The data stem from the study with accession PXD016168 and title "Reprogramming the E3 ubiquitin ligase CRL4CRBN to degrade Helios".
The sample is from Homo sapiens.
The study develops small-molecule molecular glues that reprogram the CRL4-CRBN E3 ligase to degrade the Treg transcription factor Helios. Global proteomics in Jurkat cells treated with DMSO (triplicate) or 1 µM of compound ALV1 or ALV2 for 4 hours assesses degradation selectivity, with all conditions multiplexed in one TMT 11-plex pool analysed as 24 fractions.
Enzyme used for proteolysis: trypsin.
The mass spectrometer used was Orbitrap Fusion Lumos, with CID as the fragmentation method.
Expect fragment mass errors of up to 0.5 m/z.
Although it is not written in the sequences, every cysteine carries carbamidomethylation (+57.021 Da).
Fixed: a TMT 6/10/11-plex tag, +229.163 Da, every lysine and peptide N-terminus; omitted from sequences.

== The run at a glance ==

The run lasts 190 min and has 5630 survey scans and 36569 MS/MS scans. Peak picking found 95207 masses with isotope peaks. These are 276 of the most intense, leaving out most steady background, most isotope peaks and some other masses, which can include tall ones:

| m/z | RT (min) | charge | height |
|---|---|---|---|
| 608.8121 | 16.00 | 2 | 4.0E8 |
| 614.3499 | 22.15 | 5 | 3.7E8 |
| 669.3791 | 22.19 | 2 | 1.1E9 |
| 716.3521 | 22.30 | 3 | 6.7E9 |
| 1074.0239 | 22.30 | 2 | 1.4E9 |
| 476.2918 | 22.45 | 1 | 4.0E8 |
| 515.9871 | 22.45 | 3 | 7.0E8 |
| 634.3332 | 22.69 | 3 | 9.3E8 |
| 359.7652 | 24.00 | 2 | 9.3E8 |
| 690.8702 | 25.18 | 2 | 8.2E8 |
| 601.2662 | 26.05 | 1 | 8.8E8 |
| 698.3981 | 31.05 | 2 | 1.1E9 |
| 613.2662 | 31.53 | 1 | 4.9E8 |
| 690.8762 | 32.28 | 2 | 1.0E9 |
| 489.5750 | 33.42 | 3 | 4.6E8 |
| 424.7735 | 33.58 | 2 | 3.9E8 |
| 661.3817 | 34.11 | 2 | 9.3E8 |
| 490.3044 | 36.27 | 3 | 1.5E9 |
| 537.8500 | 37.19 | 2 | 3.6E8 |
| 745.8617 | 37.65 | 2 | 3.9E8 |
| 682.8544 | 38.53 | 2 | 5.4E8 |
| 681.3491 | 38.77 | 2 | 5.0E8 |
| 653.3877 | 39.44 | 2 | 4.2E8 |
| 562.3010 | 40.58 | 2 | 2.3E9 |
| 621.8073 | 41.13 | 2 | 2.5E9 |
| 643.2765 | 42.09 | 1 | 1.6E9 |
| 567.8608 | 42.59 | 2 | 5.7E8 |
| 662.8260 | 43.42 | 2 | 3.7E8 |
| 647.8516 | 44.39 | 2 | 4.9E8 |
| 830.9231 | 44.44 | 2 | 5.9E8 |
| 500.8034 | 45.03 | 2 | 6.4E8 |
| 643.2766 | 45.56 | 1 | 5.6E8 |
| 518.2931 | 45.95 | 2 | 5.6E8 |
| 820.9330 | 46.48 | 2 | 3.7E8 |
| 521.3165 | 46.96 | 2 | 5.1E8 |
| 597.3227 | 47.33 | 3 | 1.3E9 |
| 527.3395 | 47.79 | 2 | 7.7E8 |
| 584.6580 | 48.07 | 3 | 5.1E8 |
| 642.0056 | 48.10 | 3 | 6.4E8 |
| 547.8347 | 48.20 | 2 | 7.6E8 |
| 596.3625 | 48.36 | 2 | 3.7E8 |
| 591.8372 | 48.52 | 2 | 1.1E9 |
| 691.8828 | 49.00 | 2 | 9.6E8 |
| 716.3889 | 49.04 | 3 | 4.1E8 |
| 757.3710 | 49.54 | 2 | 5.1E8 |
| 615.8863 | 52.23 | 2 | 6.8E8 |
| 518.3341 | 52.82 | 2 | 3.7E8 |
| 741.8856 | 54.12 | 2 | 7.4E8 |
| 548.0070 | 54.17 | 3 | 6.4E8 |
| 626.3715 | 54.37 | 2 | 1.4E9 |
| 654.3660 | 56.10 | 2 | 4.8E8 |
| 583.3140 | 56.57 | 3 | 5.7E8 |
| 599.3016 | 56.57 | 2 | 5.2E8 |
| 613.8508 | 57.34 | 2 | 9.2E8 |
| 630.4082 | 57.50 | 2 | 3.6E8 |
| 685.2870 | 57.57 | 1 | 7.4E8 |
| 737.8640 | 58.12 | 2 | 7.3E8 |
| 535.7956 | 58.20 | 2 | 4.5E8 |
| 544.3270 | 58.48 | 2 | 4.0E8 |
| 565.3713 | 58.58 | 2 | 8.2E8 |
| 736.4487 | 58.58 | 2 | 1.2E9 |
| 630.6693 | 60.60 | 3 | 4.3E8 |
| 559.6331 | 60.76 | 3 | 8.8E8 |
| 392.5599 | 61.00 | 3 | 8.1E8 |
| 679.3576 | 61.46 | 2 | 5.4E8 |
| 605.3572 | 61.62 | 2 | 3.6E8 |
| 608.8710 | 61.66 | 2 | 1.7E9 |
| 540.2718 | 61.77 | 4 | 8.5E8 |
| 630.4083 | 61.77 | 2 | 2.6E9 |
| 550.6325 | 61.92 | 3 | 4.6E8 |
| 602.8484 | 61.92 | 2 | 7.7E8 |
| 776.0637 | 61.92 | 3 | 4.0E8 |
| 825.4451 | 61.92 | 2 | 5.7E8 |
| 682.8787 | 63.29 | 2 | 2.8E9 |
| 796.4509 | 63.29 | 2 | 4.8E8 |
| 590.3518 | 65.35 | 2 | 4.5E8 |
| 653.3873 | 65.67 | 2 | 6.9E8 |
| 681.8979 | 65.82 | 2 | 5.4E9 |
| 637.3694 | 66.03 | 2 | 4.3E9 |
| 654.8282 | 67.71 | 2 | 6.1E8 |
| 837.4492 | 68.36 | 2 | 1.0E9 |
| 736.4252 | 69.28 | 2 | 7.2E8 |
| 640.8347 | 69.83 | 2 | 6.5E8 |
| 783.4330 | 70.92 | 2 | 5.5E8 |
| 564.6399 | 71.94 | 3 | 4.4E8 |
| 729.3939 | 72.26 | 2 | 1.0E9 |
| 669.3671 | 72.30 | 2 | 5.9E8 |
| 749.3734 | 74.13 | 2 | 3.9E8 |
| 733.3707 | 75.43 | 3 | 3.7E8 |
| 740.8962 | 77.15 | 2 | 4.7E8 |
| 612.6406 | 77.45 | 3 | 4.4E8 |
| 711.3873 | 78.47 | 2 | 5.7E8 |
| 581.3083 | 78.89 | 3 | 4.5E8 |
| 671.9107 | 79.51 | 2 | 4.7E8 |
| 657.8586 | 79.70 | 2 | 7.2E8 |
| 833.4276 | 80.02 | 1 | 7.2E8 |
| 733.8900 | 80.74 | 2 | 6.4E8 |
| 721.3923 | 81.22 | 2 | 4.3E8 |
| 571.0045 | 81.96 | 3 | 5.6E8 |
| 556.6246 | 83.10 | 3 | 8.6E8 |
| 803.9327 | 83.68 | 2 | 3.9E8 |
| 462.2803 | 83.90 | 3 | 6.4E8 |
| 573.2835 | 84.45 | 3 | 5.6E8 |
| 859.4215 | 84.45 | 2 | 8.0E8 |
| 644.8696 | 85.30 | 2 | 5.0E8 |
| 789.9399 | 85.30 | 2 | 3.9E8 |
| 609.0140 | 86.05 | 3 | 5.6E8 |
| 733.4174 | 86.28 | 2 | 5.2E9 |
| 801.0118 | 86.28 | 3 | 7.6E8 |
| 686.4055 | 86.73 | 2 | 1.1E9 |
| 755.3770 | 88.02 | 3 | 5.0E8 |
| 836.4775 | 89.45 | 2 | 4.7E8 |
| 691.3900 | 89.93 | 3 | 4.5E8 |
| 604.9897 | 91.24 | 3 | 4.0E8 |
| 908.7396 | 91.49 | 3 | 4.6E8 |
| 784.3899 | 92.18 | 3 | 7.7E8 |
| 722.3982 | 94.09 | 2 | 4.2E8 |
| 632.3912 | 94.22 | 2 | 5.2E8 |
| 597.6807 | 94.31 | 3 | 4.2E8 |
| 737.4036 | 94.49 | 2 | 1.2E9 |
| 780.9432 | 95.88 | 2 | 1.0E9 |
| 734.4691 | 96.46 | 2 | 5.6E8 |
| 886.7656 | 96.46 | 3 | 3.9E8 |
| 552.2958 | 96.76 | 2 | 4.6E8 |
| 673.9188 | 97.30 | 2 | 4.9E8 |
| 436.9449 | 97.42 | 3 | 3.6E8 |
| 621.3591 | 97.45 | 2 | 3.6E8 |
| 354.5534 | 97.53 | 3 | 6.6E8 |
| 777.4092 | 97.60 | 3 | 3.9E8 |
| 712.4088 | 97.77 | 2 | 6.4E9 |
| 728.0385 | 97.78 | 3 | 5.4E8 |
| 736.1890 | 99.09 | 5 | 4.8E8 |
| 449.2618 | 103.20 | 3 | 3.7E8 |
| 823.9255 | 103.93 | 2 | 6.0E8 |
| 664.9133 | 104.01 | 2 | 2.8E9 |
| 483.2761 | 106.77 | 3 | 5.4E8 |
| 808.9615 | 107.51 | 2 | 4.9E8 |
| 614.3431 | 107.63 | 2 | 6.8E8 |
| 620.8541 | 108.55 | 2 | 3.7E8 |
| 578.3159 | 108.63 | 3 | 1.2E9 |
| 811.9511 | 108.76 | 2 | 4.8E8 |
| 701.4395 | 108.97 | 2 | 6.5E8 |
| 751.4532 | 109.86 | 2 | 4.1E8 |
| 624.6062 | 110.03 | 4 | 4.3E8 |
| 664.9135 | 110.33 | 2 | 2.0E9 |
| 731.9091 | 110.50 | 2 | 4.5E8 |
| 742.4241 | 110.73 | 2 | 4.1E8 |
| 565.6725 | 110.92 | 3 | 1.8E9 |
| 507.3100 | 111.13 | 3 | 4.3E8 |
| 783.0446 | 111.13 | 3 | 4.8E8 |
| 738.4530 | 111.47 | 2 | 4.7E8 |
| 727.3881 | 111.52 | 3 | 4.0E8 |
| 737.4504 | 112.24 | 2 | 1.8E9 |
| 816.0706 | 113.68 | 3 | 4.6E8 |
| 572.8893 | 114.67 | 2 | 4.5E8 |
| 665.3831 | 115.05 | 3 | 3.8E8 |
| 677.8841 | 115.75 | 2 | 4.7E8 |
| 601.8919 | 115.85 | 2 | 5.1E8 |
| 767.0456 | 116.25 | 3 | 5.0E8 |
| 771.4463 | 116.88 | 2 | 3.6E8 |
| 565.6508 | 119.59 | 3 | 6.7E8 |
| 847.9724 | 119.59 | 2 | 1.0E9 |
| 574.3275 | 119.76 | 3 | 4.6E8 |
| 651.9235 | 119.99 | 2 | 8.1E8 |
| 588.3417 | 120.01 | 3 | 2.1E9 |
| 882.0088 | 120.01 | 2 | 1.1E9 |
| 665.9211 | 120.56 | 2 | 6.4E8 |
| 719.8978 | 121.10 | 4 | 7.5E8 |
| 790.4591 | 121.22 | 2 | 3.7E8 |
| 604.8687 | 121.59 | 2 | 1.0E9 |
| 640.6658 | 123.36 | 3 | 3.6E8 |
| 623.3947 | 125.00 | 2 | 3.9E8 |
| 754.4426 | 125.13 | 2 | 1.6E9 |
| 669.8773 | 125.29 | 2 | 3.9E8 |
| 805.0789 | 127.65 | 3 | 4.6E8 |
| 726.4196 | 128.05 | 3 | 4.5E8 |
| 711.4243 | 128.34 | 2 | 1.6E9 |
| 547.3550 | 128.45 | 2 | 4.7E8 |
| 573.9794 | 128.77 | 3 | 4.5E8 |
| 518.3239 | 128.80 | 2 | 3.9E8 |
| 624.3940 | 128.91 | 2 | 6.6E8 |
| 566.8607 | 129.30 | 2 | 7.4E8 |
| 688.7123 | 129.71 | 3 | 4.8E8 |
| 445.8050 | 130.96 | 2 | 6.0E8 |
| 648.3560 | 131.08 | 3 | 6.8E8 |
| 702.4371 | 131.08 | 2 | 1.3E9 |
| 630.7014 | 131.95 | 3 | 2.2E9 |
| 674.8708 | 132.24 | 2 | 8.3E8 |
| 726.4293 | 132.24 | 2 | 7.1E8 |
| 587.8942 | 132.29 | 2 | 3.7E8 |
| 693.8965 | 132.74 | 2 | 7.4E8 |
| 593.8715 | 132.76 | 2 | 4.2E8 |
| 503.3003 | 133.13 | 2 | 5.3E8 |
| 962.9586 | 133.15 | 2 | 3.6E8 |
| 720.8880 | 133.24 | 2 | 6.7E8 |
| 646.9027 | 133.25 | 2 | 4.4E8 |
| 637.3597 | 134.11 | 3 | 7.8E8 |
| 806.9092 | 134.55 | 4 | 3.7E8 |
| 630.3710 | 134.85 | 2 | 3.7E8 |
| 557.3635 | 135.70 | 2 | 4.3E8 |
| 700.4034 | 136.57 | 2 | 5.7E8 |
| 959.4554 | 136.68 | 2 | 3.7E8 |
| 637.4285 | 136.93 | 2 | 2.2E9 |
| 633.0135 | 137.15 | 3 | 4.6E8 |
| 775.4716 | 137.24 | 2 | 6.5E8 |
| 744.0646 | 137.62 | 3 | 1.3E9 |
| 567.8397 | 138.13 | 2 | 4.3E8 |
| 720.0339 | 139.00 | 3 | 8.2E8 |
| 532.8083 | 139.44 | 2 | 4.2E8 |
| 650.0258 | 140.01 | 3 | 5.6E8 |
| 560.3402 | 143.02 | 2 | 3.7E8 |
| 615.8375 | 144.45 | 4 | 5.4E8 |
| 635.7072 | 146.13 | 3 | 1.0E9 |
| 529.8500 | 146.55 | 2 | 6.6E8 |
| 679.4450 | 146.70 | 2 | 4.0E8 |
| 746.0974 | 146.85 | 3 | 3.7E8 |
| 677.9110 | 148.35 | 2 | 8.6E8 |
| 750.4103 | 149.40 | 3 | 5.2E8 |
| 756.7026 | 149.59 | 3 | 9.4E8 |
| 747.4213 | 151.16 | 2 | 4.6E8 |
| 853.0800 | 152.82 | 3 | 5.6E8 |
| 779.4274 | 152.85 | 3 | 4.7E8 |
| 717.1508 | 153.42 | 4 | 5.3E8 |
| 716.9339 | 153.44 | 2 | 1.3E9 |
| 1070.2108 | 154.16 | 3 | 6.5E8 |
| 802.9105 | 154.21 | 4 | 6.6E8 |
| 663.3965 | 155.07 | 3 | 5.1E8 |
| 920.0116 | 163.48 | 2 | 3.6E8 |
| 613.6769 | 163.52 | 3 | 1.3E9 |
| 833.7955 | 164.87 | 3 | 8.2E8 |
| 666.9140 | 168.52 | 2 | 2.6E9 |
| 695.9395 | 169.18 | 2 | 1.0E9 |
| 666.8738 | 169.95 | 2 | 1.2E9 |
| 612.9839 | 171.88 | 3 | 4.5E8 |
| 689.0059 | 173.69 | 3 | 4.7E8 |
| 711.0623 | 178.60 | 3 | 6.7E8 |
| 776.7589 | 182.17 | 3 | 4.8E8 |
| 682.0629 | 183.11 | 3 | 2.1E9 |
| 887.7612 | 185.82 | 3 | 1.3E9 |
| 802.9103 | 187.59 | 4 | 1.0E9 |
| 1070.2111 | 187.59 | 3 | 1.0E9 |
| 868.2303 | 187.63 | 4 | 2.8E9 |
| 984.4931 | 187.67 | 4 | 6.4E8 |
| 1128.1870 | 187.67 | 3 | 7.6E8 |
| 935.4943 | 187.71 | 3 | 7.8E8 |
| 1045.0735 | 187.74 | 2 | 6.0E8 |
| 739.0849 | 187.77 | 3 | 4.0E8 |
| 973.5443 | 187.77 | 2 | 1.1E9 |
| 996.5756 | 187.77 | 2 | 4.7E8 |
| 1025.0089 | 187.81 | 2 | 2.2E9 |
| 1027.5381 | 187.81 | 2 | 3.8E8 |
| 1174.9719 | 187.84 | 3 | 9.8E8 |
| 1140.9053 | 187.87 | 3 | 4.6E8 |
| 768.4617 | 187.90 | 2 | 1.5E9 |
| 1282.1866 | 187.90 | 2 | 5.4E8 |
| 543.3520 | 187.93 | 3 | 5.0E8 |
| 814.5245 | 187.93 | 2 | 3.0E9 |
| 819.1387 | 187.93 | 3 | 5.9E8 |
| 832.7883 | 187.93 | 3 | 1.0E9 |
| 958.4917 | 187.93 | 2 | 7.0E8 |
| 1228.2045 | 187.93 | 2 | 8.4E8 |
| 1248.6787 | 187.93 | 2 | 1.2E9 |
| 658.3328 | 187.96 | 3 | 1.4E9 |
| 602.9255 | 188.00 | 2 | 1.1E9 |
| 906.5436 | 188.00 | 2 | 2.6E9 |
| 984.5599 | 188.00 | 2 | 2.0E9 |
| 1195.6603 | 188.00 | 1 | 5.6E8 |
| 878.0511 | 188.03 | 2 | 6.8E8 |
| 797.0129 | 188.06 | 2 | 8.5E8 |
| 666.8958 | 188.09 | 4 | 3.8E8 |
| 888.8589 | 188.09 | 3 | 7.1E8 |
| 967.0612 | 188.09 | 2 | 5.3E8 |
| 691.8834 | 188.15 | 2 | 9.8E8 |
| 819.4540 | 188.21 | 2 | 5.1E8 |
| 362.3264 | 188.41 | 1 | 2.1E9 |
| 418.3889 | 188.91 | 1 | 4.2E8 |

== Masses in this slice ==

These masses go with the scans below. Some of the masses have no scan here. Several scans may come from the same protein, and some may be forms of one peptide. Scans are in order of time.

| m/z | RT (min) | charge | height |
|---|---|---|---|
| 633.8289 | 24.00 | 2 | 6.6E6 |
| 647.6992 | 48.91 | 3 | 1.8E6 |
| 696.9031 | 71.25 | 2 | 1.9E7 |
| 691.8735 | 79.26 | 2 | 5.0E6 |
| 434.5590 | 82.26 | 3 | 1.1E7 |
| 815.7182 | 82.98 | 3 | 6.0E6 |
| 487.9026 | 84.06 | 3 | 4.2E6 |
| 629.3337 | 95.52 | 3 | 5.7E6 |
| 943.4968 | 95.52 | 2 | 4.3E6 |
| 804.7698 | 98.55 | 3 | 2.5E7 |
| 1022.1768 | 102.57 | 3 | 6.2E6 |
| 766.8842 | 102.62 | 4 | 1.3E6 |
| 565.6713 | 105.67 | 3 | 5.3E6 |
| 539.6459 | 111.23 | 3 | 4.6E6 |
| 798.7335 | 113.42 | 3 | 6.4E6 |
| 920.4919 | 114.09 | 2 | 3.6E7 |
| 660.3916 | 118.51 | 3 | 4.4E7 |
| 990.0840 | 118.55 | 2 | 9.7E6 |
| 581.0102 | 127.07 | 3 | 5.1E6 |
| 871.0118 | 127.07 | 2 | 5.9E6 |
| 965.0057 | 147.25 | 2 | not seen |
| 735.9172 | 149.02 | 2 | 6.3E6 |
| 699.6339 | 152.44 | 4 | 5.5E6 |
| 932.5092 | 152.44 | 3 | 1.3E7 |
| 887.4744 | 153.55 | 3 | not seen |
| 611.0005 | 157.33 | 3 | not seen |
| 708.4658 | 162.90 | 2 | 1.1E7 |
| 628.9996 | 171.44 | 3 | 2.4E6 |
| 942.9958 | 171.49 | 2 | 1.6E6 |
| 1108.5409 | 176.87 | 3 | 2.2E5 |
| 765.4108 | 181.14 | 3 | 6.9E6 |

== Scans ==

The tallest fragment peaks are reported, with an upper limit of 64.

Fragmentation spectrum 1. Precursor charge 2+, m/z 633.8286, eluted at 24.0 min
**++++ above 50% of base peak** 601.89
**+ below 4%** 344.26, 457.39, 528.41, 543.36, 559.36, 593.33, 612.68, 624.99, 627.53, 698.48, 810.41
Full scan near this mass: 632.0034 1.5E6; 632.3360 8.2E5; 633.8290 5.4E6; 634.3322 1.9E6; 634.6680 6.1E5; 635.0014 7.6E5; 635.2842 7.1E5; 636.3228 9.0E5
Interpretation: NLAVAM(+15.99)CSR - very likely
Protein: Proteasome assembly chaperone 4 (PSMG4, Q5JS54)
Assignments:
* 457.39 = b2
* 528.41 = b3
* 698.48 = b5
* 624.99 = precursor-H2O^2

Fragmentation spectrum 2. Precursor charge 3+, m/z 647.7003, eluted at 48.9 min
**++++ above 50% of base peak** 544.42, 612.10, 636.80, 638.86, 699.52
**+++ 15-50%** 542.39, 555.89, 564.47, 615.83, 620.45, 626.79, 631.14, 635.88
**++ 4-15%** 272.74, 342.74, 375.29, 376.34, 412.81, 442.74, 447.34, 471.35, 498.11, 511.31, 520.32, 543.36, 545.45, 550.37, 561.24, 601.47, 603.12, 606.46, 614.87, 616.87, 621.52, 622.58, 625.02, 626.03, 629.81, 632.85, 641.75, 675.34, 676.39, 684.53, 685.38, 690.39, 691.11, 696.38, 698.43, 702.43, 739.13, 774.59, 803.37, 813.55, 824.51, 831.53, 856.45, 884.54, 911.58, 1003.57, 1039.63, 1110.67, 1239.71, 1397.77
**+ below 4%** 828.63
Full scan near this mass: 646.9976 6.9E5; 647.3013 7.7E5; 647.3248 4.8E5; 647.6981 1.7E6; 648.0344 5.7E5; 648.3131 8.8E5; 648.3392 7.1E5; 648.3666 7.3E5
Interpretation: LQAPGGASQAEGTPAK - near certain
Protein: Tetratricopeptide repeat protein 24 (TTC24, A2A3L6)
Assignments:
* 376.34 = y1
* 447.34 = y2
* 544.42 = y3
* 272.74 = y3^2
* 702.43 = y5
* 831.53 = y6
* 471.35 = b2
* 542.39 = b3
* 696.38 = b5
* 824.51 = b7
* 911.58 = b8
* 1039.63 = b9
* 520.32 = b9^2
* 1110.67 = b10
* 555.89 = b10^2
* 1239.71 = b11
* 620.45 = b11^2
* 1397.77 = b13
* 699.52 = b13^2
* 684.53 = y5-H2O
* 813.55 = y6-H2O
* 884.54 = y7-H2O
* 550.37 = y9-H2O^2
* 511.31 = b9-H2O^2
* 690.39 = b13-H2O^2
* 774.59 = b15-H2O^2
* 641.75 = precursor-H2O^3
* 543.36 = b3 iso1
* 545.45 = y3 iso1

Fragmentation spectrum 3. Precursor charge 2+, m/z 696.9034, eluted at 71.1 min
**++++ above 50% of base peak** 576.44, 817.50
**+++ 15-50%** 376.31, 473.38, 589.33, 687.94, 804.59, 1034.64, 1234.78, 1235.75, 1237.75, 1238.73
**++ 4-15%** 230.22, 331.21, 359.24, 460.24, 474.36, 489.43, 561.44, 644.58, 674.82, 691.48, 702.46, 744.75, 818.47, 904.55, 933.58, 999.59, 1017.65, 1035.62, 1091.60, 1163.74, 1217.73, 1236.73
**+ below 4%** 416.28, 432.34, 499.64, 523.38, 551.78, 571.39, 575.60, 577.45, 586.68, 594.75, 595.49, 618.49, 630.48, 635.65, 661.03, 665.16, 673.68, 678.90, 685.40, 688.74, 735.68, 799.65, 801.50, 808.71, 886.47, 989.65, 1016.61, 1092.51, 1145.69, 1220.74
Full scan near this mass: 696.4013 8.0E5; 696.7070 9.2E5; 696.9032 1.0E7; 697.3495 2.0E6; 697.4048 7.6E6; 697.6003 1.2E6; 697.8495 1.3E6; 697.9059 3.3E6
Interpretation: ETELDSLK - near certain
Protein: Tax1-binding protein 1 (TAX1BP1, Q86VP1)
Assignments:
* 376.31 = y1
* 489.43 = y2
* 576.44 = y3
* 691.48 = y4
* 804.59 = y5
* 933.58 = y6
* 1034.64 = y7
* 359.24 = b1
* 460.24 = b2
* 589.33 = b3
* 702.46 = b4
* 817.50 = b5
* 904.55 = b6
* 1016.61 = y7-H2O
* 571.39 = b3-H2O
* 685.40 = b4-NH3
* 886.47 = b6-H2O
* 999.59 = b7-H2O
* 331.21 = a1
* 432.34 = a2
* 561.44 = a3
* 1017.65 = b7 or y7-NH3
* 687.94 = precursor-H2O^2
* 577.45 = y3 iso1
* 818.47 = b5 iso1
* 1035.62 = y7 iso1

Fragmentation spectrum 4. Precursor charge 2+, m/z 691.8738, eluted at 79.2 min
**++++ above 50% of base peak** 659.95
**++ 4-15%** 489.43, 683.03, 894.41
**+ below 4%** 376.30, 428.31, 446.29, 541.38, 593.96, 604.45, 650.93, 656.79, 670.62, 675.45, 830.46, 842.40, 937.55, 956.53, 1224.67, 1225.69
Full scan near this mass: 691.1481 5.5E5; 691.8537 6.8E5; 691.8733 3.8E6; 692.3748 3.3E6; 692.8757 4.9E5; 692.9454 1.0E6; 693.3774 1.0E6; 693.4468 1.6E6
Interpretation: SEWM(+15.99)DLK - very likely
Protein: La-related protein 7 (LARP7, Q4G0J3)
Assignments:
* 376.30 = y1
* 489.43 = y2
* 446.29 = b2
* 894.41 = b5
* 428.31 = b2-H2O
* 683.03 = precursor-H2O^2

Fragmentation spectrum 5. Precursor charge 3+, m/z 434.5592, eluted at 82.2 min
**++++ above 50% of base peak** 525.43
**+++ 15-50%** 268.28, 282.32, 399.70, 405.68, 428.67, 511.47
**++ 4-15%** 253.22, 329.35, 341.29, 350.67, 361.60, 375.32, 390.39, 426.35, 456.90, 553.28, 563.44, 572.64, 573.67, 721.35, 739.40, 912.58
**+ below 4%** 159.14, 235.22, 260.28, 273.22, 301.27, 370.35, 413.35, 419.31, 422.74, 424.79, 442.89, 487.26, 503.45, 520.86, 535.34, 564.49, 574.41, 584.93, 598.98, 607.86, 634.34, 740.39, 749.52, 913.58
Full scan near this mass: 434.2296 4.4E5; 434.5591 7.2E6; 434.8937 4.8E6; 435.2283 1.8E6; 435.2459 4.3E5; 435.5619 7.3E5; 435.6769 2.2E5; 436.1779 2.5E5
Interpretation: VPHWYHFS - near certain
Protein: Poly [ADP-ribose] polymerase 1 (PARP1, P09874)
Assignments:
* 253.22 = y2
* 390.39 = y3
* 553.28 = y4
* 739.40 = y5
* 370.35 = y5^2
* 487.26 = y7^2
* 329.35 = b1
* 426.35 = b2
* 563.44 = b3
* 282.32 = b3^2
* 749.52 = b4
* 375.32 = b4^2
* 912.58 = b5
* 456.90 = b5^2
* 525.43 = b6^2
* 350.67 = b6^3
* 598.98 = b7^2
* 399.70 = b7^3
* 235.22 = y2-H2O
* 268.28 = y4-H2O^2
* 721.35 = y5-H2O
* 301.27 = a1
* 428.67 = precursor-H2O^3
* 159.14 = Imm-W
* 564.49 = b3 iso1
* 740.39 = y5 iso1
* 913.58 = b5 iso1

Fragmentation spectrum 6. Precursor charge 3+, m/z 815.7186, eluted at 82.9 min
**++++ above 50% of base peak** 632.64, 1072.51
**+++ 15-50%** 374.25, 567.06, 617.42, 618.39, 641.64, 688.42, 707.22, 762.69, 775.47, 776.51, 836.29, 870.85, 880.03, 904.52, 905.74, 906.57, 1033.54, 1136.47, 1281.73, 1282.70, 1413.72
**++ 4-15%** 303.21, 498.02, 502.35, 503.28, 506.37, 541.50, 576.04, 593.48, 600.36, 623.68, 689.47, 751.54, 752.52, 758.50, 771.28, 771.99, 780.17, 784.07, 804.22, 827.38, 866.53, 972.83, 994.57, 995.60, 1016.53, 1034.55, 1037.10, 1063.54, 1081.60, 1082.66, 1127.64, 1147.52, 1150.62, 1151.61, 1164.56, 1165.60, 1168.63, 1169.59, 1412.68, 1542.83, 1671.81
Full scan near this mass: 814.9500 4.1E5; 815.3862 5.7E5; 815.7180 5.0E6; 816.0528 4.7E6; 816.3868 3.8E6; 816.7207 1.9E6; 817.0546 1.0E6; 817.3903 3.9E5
Interpretation: LYSSADQSSLMEESADQAQR - near certain
Protein: Dynamin-2 (DNM2, P50570)
Assignments:
* 303.21 = y2
* 374.25 = y3
* 502.35 = y4
* 617.42 = y5
* 688.42 = y6
* 775.47 = y7
* 904.52 = y8
* 1033.54 = y9
* 1164.56 = y10
* 506.37 = b2
* 593.48 = b3
* 751.54 = b5
* 866.53 = b6
* 994.57 = b7
* 498.02 = b7^2
* 1081.60 = b8
* 541.50 = b8^2
* 1168.63 = b9
* 1281.73 = b10
* 641.64 = b10^2
* 1412.68 = b11
* 707.22 = b11^2
* 771.28 = b12^2
* 836.29 = b13^2
* 1136.47 = b19^2
* 600.36 = y5-NH3
* 758.50 = y7-NH3
* 1016.53 = y9-NH3
* 1147.52 = y10-NH3
* 1150.62 = b9-H2O
* 632.64 = b10-H2O^2
* 762.69 = b12-H2O^2
* 503.28 = y4 iso1
* 618.39 = y5 iso1
* 689.47 = y6 iso1
* 752.52 = b5 iso1
* 776.51 = y7 iso1
* 995.60 = b7 iso1
* 1034.55 = y9 iso1
* 1082.66 = b8 iso1
* 1165.60 = y10 iso1
* 1169.59 = b9 iso1

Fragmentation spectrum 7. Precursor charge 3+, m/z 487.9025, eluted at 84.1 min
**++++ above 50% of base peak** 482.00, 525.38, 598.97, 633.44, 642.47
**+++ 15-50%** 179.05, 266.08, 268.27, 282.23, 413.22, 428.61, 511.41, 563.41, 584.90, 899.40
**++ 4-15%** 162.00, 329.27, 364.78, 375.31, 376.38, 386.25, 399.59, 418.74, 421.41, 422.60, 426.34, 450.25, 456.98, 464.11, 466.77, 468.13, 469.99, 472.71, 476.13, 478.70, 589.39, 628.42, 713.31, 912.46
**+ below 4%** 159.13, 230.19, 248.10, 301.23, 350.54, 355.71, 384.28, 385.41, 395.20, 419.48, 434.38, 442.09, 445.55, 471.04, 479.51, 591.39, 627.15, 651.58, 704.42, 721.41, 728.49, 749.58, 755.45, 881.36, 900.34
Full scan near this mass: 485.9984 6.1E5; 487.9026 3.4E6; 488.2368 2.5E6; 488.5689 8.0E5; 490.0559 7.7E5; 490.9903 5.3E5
Relative to scan 5, the neutral mass is about 160.03 Da heavier. Shared peaks include that scan's b3^2, b4, b4^2, b5, b5^2, b6^2, b7^2 and b7^3. Moved by the same mass, divided by the ion's charge: that scan's y2 to 413.22 (y3 here), y4 to 713.31 (y5 here), y5 to 899.40 (y6 here), y5^2 to 450.25 (y6^2 here).
Interpretation: VPHWYHFSC - near certain
Protein: Poly [ADP-ribose] polymerase 1 (PARP1, P09874)
Assignments:
* 179.05 = y1
* 266.08 = y2
* 413.22 = y3
* 713.31 = y5
* 899.40 = y6
* 450.25 = y6^2
* 329.27 = b1
* 426.34 = b2
* 563.41 = b3
* 282.23 = b3^2
* 749.58 = b4
* 375.31 = b4^2
* 912.46 = b5
* 456.98 = b5^2
* 525.38 = b6^2
* 598.97 = b7^2
* 399.59 = b7^3
* 642.47 = b8^2
* 428.61 = b8^3
* 248.10 = y2-H2O
* 395.20 = y3-H2O
* 881.36 = y6-H2O
* 633.44 = b8-H2O^2
* 301.23 = a1
* 482.00 = precursor-H2O^3
* 159.13 = Imm-W
* 900.34 = y6 iso1

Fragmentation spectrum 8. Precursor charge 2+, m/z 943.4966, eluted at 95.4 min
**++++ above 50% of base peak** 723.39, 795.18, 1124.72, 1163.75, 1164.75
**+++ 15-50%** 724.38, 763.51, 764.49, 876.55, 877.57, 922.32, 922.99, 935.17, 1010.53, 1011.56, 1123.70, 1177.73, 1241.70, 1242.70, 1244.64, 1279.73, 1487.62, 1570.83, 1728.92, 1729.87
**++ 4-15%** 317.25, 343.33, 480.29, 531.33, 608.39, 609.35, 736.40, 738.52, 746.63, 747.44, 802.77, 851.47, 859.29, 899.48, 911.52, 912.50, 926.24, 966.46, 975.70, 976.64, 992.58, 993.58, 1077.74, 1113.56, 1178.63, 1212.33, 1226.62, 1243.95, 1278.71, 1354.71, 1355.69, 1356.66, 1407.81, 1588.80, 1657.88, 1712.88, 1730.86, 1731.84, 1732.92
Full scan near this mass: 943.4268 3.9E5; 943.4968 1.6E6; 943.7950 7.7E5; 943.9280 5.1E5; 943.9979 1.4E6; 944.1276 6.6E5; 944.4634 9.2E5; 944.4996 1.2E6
Interpretation: SYQDSTVLPQSIYR - near certain
Protein: Coiled-coil domain-containing protein 152 (CCDC152, Q4G0S7)
Assignments:
* 763.51 = y6
* 876.55 = y7
* 975.70 = y8
* 1163.75 = y10
* 1278.71 = y11
* 317.25 = b1
* 480.29 = b2
* 608.39 = b3
* 723.39 = b4
* 911.52 = b6
* 1010.53 = b7
* 1123.70 = b8
* 992.58 = b7-H2O
* 993.58 = b7-NH3
* 1407.81 = a11

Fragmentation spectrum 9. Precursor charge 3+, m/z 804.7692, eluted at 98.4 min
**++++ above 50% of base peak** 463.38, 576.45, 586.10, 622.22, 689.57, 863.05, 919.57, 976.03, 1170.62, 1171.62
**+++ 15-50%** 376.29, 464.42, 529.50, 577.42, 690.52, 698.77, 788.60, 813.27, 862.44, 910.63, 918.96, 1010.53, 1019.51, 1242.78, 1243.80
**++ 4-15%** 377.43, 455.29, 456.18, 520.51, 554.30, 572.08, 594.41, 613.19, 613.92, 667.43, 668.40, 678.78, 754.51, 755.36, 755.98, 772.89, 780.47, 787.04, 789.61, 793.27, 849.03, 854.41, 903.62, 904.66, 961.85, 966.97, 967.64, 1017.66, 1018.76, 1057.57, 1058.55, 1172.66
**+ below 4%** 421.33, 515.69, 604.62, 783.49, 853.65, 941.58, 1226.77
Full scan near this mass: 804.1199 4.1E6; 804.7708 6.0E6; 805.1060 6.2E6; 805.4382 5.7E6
Interpretation: NLHCSSELPQNDVLLSK - near certain
Protein: Protein TASOR 2 (TASOR2, Q5VWN6)
Assignments:
* 376.29 = y1
* 463.38 = y2
* 576.45 = y3
* 689.57 = y4
* 788.60 = y5
* 903.62 = y6
* 1017.66 = y7
* 1242.78 = y9
* 622.22 = y9^2
* 678.78 = y10^2
* 594.41 = b3
* 754.51 = b4
* 421.33 = b5^2
* 1057.57 = b7
* 529.50 = b7^2
* 1170.62 = b8
* 586.10 = b8^2
* 698.77 = b10^2
* 755.36 = b11^2
* 813.27 = b12^2
* 862.44 = b13^2
* 918.96 = b14^2
* 1019.51 = b16^2
* 853.65 = b13-H2O^2
* 377.43 = y1 iso1
* 464.42 = y2 iso1
* 690.52 = y4 iso1
* 789.61 = y5 iso1
* 1058.55 = b7 iso1

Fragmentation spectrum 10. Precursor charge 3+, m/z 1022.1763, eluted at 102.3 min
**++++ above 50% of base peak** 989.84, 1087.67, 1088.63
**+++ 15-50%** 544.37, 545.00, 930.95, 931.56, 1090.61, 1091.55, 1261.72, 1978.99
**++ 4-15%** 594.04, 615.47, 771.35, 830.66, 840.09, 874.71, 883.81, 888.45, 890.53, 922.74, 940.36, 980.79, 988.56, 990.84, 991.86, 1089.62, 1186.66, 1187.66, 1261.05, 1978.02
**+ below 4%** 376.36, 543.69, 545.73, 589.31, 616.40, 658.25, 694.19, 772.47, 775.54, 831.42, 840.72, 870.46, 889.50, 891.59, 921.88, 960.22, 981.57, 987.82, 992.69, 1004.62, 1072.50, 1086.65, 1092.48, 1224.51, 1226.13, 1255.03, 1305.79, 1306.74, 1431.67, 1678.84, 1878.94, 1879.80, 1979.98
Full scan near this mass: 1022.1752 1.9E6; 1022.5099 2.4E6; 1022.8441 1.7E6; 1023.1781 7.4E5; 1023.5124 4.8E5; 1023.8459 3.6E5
Interpretation: SNSGSDLTVSQDEESLVPCSQAPAK - near certain
Protein: Protein TASOR 2 (TASOR2, Q5VWN6)
Assignments:
* 376.36 = y1
* 544.37 = y3
* 615.47 = y4
* 830.66 = y6
* 1087.67 = y8
* 1186.66 = y9
* 594.04 = y9^2
* 890.53 = b7
* 1090.61 = b9
* 1305.79 = b11
* 1678.84 = b14
* 840.09 = b14^2
* 1878.94 = b16
* 940.36 = b16^2
* 1978.02 = b17
* 989.84 = b17^2
* 1261.05 = b22^2
* 930.95 = b16-H2O^2
* 980.79 = b17-H2O^2
* 616.40 = y4 iso1
* 891.59 = b7 iso1
* 1088.63 = y8 iso1
* 1091.55 = b9 iso1
* 1187.66 = y9 iso1
* 1306.74 = b11 iso1
* 1879.80 = b16 iso1
* 1978.99 = b17 iso1

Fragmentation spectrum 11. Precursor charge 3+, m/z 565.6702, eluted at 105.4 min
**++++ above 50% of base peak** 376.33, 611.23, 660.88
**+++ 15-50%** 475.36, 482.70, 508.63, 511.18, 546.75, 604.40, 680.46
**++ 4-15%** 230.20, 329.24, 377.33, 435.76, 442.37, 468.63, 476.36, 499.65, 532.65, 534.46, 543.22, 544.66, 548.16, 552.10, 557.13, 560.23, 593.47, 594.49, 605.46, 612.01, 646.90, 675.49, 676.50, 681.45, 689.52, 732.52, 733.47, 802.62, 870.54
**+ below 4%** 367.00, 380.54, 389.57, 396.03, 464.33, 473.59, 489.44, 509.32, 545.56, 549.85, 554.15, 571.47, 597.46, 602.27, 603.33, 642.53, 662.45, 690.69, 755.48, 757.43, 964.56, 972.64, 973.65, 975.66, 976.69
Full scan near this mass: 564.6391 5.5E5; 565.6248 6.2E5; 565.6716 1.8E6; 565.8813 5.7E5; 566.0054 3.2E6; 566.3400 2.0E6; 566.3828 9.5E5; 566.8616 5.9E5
Interpretation: HILSPWGAEVK - near certain
Protein: Poly [ADP-ribose] polymerase 1 (PARP1, P09874)
Assignments:
* 376.33 = y1
* 475.36 = y2
* 604.40 = y3
* 675.49 = y4
* 732.52 = y5
* 367.00 = y5^2
* 508.63 = y7^2
* 552.10 = y8^2
* 593.47 = b3
* 680.46 = b4
* 482.70 = b6^2
* 511.18 = b7^2
* 546.75 = b8^2
* 611.23 = b9^2
* 662.45 = b4-H2O
* 377.33 = y1 iso1
* 476.36 = y2 iso1
* 676.50 = y4 iso1

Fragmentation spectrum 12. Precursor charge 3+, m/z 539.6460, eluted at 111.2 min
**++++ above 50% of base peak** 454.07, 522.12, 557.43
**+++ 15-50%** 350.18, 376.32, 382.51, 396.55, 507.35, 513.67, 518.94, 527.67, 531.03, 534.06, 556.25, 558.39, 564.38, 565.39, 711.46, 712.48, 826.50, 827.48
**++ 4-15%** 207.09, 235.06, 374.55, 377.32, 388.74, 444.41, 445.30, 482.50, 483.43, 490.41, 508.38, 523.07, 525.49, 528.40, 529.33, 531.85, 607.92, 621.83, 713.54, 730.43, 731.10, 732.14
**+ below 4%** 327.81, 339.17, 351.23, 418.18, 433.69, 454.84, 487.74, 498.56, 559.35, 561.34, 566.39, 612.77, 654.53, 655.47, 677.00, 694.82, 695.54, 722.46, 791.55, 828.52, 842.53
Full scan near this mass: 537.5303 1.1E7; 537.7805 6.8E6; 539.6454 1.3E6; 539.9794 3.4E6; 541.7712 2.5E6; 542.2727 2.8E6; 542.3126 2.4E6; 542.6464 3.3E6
Interpretation: TLIPHDFGMK - near certain
Protein: Poly [ADP-ribose] polymerase 1 (PARP1, P09874)
Assignments:
* 376.32 = y1
* 507.35 = y2
* 564.38 = y3
* 711.46 = y4
* 826.50 = y5
* 531.03 = y7^2
* 444.41 = b2
* 557.43 = b3
* 654.53 = b4
* 791.55 = b5
* 396.55 = b5^2
* 454.07 = b6^2
* 527.67 = b7^2
* 556.25 = b8^2
* 621.83 = b9^2
* 490.41 = y2-NH3
* 534.06 = precursor-H2O^3
* 445.30 = b2 iso1
* 565.39 = y3 iso1

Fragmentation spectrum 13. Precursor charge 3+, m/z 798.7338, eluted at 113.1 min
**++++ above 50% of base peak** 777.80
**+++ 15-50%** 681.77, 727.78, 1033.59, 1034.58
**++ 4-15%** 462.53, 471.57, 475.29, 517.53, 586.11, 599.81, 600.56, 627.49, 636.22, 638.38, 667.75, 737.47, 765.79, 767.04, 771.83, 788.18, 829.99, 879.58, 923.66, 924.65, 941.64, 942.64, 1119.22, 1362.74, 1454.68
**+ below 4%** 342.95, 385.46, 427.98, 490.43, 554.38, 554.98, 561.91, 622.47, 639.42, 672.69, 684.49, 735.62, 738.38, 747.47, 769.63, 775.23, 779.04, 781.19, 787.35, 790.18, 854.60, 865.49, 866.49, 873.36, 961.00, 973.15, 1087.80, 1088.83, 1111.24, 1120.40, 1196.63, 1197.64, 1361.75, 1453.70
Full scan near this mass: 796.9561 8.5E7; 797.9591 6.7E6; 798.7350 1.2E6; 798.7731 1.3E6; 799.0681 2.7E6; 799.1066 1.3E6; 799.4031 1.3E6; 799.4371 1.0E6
Interpretation: IFHGIGSPCYPAQVYGQDR - near certain
Protein: ATP-dependent DNA helicase Q4 (RECQL4, O94761)
Assignments:
* 475.29 = y4
* 638.38 = y5
* 737.47 = y6
* 865.49 = y7
* 1033.59 = y9
* 517.53 = y9^2
* 1196.63 = y10
* 1453.70 = y12
* 727.78 = y12^2
* 490.43 = b2
* 627.49 = b3
* 684.49 = b4
* 854.60 = b6
* 427.98 = b6^2
* 941.64 = b7
* 599.81 = b9^2
* 1361.75 = b10
* 681.77 = b10^2
* 923.66 = b7-H2O
* 639.42 = y5 iso1
* 738.38 = y6 iso1
* 924.65 = b7-H2O iso1
* 942.64 = b7 iso1
* 1034.58 = y9 iso1

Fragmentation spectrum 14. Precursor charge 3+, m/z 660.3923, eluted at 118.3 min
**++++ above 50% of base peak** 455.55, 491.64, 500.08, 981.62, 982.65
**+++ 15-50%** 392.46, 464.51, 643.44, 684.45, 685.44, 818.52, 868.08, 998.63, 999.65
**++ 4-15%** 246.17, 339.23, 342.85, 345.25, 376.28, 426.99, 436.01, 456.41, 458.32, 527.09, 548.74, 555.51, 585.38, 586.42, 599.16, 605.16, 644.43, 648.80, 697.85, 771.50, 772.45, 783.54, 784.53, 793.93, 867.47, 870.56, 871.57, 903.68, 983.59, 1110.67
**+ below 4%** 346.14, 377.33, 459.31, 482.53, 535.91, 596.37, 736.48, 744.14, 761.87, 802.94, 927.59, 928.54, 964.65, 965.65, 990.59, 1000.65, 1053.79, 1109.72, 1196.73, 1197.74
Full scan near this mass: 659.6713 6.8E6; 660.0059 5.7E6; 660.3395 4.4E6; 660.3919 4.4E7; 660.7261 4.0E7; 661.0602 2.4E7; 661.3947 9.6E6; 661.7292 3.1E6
Interpretation: ANVAVVSGAPLQGQLVAR - near certain
Protein: Syntenin-1 (SDCBP, O00560)
Assignments:
* 246.17 = y2
* 345.25 = y3
* 458.32 = y4
* 643.44 = y6
* 771.50 = y7
* 981.62 = y9
* 491.64 = y9^2
* 527.09 = y10^2
* 1109.72 = y11
* 555.51 = y11^2
* 1196.73 = y12
* 599.16 = y12^2
* 585.38 = b4
* 684.45 = b5
* 342.85 = b5^2
* 783.54 = b6
* 392.46 = b6^2
* 870.56 = b7
* 436.01 = b7^2
* 927.59 = b8
* 464.51 = b8^2
* 998.63 = b9
* 500.08 = b9^2
* 459.31 = y4 iso1
* 644.43 = y6 iso1

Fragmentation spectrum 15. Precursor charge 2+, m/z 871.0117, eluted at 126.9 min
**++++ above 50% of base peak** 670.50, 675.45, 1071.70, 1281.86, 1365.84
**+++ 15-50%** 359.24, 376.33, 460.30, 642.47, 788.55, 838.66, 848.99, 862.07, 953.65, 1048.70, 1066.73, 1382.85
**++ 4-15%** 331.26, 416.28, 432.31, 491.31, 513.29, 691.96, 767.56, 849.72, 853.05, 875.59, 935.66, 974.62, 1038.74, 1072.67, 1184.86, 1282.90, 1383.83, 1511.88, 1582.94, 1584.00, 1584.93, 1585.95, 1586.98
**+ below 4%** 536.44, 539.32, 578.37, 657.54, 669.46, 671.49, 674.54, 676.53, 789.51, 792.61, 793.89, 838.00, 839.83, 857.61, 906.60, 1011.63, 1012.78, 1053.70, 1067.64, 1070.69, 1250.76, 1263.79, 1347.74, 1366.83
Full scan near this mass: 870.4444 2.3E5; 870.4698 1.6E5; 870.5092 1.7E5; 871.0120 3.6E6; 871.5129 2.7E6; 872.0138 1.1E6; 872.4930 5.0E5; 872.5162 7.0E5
Interpretation: ETPLPVSLPSDK - near certain
Protein: Protein TASOR 2 (TASOR2, Q5VWN6)
Assignments:
* 376.33 = y1
* 491.31 = y2
* 578.37 = y3
* 675.45 = y4
* 788.55 = y5
* 875.59 = y6
* 974.62 = y7
* 1071.70 = y8
* 536.44 = y8^2
* 1184.86 = y9
* 1281.86 = y10
* 1382.85 = y11
* 691.96 = y11^2
* 359.24 = b1
* 460.30 = b2
* 670.50 = b4
* 767.56 = b5
* 953.65 = b7
* 1066.73 = b8
* 1250.76 = b10
* 1365.84 = b11
* 657.54 = y4-H2O
* 857.61 = y6-H2O
* 1053.70 = y8-H2O
* 1263.79 = y10-H2O
* 539.32 = b3-H2O
* 935.66 = b7-H2O
* 1048.70 = b8-H2O
* 1347.74 = b11-H2O
* 331.26 = a1
* 432.31 = a2
* 642.47 = a4
* 838.66 = a6
* 1038.74 = a8
* 862.07 = precursor-H2O^2
* 671.49 = b4 iso1
* 676.53 = y4 iso1
* 789.51 = y5 iso1
* 1067.64 = b8 iso1
* 1072.67 = y8 iso1
* 1282.90 = y10 iso1
* 1366.83 = b11 iso1
* 1383.83 = y11 iso1

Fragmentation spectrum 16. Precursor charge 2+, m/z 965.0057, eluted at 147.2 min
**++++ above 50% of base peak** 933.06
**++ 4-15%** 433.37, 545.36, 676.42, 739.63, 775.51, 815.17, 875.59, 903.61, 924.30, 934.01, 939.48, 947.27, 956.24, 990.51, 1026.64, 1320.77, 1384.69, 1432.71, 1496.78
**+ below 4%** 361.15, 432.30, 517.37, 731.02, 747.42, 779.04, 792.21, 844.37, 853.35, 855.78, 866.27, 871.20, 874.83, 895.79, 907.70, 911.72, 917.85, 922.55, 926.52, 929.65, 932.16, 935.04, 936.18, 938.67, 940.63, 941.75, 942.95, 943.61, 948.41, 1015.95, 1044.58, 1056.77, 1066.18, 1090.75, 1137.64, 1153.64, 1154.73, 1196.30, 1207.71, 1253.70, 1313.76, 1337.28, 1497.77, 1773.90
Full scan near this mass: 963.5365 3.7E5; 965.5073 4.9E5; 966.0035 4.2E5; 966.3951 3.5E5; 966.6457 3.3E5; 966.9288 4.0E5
Interpretation: MAIMVQSPM(+15.99)FDGK - near certain
Protein: Poly [ADP-ribose] polymerase 1 (PARP1, P09874)
Assignments:
* 433.37 = y2
* 939.48 = y6
* 1026.64 = y7
* 1154.73 = y8
* 1253.70 = y9
* 1384.69 = y10
* 432.30 = b2
* 545.36 = b3
* 676.42 = b4
* 775.51 = b5
* 903.61 = b6
* 990.51 = b7
* 1496.78 = b11
* 1137.64 = y8-NH3
* 517.37 = a3
* 747.42 = a5
* 875.59 = a6
* 956.24 = precursor-H2O^2
* 940.63 = y6 iso1

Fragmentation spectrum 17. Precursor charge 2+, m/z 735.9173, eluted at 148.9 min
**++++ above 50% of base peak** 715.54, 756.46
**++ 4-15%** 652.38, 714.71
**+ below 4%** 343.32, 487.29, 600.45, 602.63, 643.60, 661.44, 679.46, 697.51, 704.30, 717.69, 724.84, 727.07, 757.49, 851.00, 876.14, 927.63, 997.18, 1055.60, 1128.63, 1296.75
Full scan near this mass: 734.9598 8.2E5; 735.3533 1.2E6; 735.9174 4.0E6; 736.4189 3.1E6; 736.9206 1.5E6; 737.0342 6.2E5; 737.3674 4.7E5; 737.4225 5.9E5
Interpretation: LGSLDPGWLQR - near certain
Protein: ATP-dependent DNA helicase Q4 (RECQL4, O94761)
Assignments:
* 756.46 = y6
* 1128.63 = y10
* 343.32 = b1
* 600.45 = b4
* 715.54 = b5
* 1055.60 = b8
* 1296.75 = b10
* 727.07 = precursor-H2O^2
* 757.49 = y6 iso1

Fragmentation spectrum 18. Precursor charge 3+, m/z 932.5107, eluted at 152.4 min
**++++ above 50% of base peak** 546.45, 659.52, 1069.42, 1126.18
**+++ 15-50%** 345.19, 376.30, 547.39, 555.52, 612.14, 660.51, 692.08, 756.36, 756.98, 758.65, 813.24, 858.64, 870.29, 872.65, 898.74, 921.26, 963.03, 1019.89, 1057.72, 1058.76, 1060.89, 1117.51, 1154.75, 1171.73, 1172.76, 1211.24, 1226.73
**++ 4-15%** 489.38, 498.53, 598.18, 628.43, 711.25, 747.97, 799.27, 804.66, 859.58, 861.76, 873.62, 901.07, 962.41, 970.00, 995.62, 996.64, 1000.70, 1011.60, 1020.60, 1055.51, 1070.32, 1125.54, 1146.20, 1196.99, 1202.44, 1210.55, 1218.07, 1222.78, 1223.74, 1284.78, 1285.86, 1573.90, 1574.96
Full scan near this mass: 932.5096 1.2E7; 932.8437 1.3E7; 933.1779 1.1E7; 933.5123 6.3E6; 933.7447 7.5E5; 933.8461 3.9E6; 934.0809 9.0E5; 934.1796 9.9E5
Interpretation: N(+0.98)GLLTEHNICEINGQNVIGLK - very likely
Protein: Syntenin-1 (SDCBP, O00560)
Assignments:
* 376.30 = y1
* 489.38 = y2
* 546.45 = y3
* 659.52 = y4
* 758.65 = y5
* 872.65 = y6
* 1000.70 = y7
* 1057.72 = y8
* 1171.73 = y9
* 1284.78 = y10
* 1573.90 = y12
* 901.07 = y14^2
* 970.00 = y15^2
* 345.19 = b1
* 628.43 = b4
* 858.64 = b6
* 995.62 = b7
* 498.53 = b7^2
* 555.52 = b8^2
* 1222.78 = b9
* 612.14 = b9^2
* 692.08 = b10^2
* 756.36 = b11^2
* 813.24 = b12^2
* 870.29 = b13^2
* 898.74 = b14^2
* 962.41 = b15^2
* 1019.89 = b16^2
* 1069.42 = b17^2
* 1125.54 = b18^2
* 1210.55 = b20^2
* 547.39 = y3 iso1
* 660.51 = y4 iso1
* 859.58 = b6 iso1
* 873.62 = y6 iso1
* 996.64 = b7 iso1
* 1058.76 = y8 iso1
* 1172.76 = y9 iso1
* 1223.74 = b9 iso1
* 1285.86 = y10 iso1

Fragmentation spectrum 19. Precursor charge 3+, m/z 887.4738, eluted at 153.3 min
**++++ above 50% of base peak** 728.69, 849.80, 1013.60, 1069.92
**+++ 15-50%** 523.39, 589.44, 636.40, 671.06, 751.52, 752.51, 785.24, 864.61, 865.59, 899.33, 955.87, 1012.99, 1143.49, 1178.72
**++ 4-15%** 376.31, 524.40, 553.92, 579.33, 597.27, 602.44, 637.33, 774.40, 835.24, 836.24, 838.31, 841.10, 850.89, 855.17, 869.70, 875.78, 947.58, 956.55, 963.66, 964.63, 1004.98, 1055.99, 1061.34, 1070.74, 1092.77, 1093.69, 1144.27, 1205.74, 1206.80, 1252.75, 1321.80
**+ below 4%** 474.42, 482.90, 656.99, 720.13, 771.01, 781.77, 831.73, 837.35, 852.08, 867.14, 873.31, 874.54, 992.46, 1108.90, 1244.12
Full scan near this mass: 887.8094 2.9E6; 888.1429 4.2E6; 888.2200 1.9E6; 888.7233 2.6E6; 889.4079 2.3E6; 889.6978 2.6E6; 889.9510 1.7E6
Interpretation: NTHATTHNAYDLEVIDIFK - near certain
Protein: Poly [ADP-ribose] polymerase 1 (PARP1, P09874)
Assignments:
* 376.31 = y1
* 523.39 = y2
* 751.52 = y4
* 864.61 = y5
* 963.66 = y6
* 1092.77 = y7
* 1205.74 = y8
* 835.24 = y12^2
* 992.46 = b7
* 553.92 = b8^2
* 589.44 = b9^2
* 671.06 = b10^2
* 728.69 = b11^2
* 785.24 = b12^2
* 849.80 = b13^2
* 899.33 = b14^2
* 955.87 = b15^2
* 1012.99 = b16^2
* 1069.92 = b17^2
* 1143.49 = b18^2
* 636.40 = y3 or b4-NH3
* 524.40 = y2 iso1
* 752.51 = y4 iso1
* 1206.80 = y8 iso1

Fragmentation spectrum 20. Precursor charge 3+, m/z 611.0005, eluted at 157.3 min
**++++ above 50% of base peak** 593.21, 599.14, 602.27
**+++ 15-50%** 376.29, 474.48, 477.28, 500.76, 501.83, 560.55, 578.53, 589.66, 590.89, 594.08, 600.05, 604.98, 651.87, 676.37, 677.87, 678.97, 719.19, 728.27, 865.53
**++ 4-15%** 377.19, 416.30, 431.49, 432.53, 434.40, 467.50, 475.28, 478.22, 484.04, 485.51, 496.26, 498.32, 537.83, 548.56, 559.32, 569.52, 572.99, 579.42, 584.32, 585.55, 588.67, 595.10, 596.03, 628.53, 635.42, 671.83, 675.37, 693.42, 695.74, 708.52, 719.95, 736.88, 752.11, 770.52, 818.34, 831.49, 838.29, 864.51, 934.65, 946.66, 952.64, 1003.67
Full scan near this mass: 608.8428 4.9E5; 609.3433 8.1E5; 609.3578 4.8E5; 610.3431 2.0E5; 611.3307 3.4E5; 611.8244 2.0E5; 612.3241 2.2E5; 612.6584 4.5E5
Interpretation: unknown

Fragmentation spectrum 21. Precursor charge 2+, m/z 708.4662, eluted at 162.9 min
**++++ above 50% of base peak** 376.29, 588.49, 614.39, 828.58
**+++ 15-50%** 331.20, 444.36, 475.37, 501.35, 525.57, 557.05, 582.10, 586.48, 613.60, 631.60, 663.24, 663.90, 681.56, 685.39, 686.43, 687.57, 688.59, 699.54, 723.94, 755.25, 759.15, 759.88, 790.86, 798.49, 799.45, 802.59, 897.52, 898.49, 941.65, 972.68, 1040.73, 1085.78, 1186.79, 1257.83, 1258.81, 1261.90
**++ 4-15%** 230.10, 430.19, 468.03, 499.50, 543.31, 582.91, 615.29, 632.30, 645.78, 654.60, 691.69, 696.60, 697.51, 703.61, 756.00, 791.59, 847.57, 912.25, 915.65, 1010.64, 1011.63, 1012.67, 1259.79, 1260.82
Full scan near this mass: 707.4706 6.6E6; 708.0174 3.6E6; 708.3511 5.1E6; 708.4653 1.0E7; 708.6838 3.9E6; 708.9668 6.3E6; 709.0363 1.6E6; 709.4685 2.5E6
Interpretation: TLGLVDIVK - near certain
Protein: Poly [ADP-ribose] polymerase 1 (PARP1, P09874)
Assignments:
* 376.29 = y1
* 475.37 = y2
* 588.49 = y3
* 703.61 = y4
* 802.59 = y5
* 915.65 = y6
* 972.68 = y7
* 1085.78 = y8
* 331.20 = b1
* 444.36 = b2
* 501.35 = b3
* 614.39 = b4
* 828.58 = b6
* 941.65 = b7
* 1040.73 = b8
* 586.48 = a4
* 699.54 = precursor-H2O^2
* 615.29 = b4 iso1

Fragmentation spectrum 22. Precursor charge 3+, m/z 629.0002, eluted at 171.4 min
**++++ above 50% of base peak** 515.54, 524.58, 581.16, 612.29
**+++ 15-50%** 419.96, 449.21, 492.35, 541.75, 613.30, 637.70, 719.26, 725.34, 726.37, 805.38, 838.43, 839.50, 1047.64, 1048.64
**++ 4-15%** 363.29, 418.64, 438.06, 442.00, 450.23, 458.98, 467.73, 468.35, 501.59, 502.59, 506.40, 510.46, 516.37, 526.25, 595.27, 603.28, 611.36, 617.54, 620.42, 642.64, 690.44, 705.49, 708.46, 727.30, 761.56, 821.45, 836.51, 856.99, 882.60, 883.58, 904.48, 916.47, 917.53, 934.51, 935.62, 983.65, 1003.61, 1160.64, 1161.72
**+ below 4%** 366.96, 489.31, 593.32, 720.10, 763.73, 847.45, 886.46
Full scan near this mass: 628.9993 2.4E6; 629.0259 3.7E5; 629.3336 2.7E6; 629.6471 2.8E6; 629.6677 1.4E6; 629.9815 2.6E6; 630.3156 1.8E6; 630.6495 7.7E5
Interpretation: FQNLDSIIIYCNR - near certain
Protein: ATP-dependent DNA helicase Q4 (RECQL4, O94761)
Assignments:
* 449.21 = y3
* 612.29 = y4
* 725.34 = y5
* 838.43 = y6
* 419.96 = y6^2
* 847.45 = b5
* 934.51 = b6
* 1047.64 = b7
* 524.58 = b7^2
* 1160.64 = b8
* 581.16 = b8^2
* 637.70 = b9^2
* 719.26 = b10^2
* 595.27 = y4-NH3
* 821.45 = y6-NH3
* 916.47 = b6-H2O
* 458.98 = b6-H2O^2
* 515.54 = b7-H2O^2
* 450.23 = y3 iso1
* 613.30 = y4 iso1

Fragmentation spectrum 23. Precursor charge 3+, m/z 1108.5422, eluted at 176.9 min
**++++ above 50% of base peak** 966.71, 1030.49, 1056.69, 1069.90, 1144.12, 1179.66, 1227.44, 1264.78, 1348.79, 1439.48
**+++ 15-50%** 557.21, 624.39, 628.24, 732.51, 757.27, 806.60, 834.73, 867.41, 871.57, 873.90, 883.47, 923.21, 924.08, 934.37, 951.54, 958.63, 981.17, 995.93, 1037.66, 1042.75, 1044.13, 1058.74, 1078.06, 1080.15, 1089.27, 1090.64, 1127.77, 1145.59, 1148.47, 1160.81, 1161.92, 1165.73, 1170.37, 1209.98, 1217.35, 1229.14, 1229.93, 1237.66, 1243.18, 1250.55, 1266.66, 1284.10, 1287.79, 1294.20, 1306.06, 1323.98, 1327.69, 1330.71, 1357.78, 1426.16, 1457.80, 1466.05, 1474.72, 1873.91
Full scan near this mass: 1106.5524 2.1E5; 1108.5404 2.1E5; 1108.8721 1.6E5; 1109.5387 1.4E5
Interpretation: FYHSTGSLN(+0.98)GYGCGDNVVQAVEQYAK - toss-up or FYHSTGSLNGYGCGDN(+0.98)VVQAVEQYAK - long shot
The peaks do not settle the modification site.
Protein: A-kinase anchor protein 11 (AKAP11, Q9UKA4), if the peptide is right
Assignments under the best match:
* 867.41 = y5
* 966.71 = y6
* 1037.66 = y7
* 1165.73 = y8
* 1264.78 = y9
* 934.37 = y15^2
* 1044.13 = y17^2
* 1237.66 = b9
* 1457.80 = b11
* 924.08 = b15^2
* 981.17 = b16^2
* 1030.49 = b17^2
* 1080.15 = b18^2
* 1144.12 = b19^2
* 1179.66 = b20^2
* 1229.14 = b21^2
* 1357.78 = b23^2
* 1439.48 = b24^2
* 1348.79 = b23-H2O^2

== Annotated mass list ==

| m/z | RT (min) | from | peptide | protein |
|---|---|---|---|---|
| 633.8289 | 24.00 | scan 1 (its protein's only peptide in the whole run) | NLAVAM(+15.99)CSR | PSMG4 (rests on one peptide) |
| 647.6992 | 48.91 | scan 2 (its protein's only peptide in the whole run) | LQAPGGASQAEGTPAK | TTC24 (rests on one peptide) |
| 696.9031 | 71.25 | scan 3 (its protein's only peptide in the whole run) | ETELDSLK | TAX1BP1 (rests on one peptide) |
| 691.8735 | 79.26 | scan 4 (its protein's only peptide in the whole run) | SEWM(+15.99)DLK | LARP7 (rests on one peptide) |
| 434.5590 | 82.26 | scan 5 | VPHWYHFS | PARP1 |
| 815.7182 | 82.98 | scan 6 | LYSSADQSSLMEESADQAQR | DNM2 |
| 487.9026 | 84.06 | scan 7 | VPHWYHFSC | PARP1 |
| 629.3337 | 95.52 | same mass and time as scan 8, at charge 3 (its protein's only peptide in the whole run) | SYQDSTVLPQSIYR | CCDC152 (rests on one peptide) |
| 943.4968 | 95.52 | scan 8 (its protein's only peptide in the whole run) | SYQDSTVLPQSIYR | CCDC152 (rests on one peptide) |
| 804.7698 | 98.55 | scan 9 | NLHCSSELPQNDVLLSK | TASOR2 |
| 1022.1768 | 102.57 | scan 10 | SNSGSDLTVSQDEESLVPCSQAPAK | TASOR2 |
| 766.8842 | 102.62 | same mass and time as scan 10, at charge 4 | SNSGSDLTVSQDEESLVPCSQAPAK | TASOR2 |
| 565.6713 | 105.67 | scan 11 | HILSPWGAEVK | PARP1 |
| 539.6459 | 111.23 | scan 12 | TLIPHDFGMK | PARP1 |
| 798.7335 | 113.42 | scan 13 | IFHGIGSPCYPAQVYGQDR | RECQL4 |
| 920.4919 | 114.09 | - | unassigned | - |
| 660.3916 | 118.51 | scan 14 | ANVAVVSGAPLQGQLVAR | SDCBP |
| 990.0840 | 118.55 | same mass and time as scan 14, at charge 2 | ANVAVVSGAPLQGQLVAR | SDCBP |
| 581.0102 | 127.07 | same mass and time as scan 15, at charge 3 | ETPLPVSLPSDK | TASOR2 |
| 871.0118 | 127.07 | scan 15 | ETPLPVSLPSDK | TASOR2 |
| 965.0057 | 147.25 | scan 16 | MAIMVQSPM(+15.99)FDGK | PARP1 |
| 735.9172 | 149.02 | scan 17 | LGSLDPGWLQR | RECQL4 |
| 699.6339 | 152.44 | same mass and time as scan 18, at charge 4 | N(+0.98)GLLTEHNICEINGQNVIGLK | SDCBP |
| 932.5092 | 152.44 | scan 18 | N(+0.98)GLLTEHNICEINGQNVIGLK | SDCBP |
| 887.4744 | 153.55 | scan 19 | NTHATTHNAYDLEVIDIFK | PARP1 |
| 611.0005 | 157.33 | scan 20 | unassigned | - |
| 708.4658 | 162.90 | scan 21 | TLGLVDIVK | PARP1 |
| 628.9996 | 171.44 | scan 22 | FQNLDSIIIYCNR | RECQL4 |
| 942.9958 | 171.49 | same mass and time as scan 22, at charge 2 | FQNLDSIIIYCNR | RECQL4 |
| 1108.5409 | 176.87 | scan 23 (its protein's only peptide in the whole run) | FYHSTGSLN(+0.98)GYGCGDNVVQAVEQYAK (uncertain) | AKAP11, if the peptide is right (rests on one peptide) |
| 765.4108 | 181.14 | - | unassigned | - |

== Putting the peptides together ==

- Scans 5, 7, 11, 12, 16, 19 and 21: 7 peptides of Poly [ADP-ribose] polymerase 1 (PARP1, P09874). These scans cover residues 35-56, 476-486, 556-564, 738-747 and 820-838 of its 1014 residues.
- Scans 9, 10 and 15: 3 peptides of Protein TASOR 2 (TASOR2, Q5VWN6). These scans cover residues 556-572, 605-629 and 1144-1155 of its 2430 residues.
- Scans 13, 17 and 22: 3 peptides of ATP-dependent DNA helicase Q4 (RECQL4, O94761). These scans cover residues 183-193, 697-709 and 1163-1181 of its 1208 residues.
- Scans 14 and 18: 2 peptides of Syntenin-1 (SDCBP, O00560). These scans cover residues 68-85 and 230-250 of its 298 residues.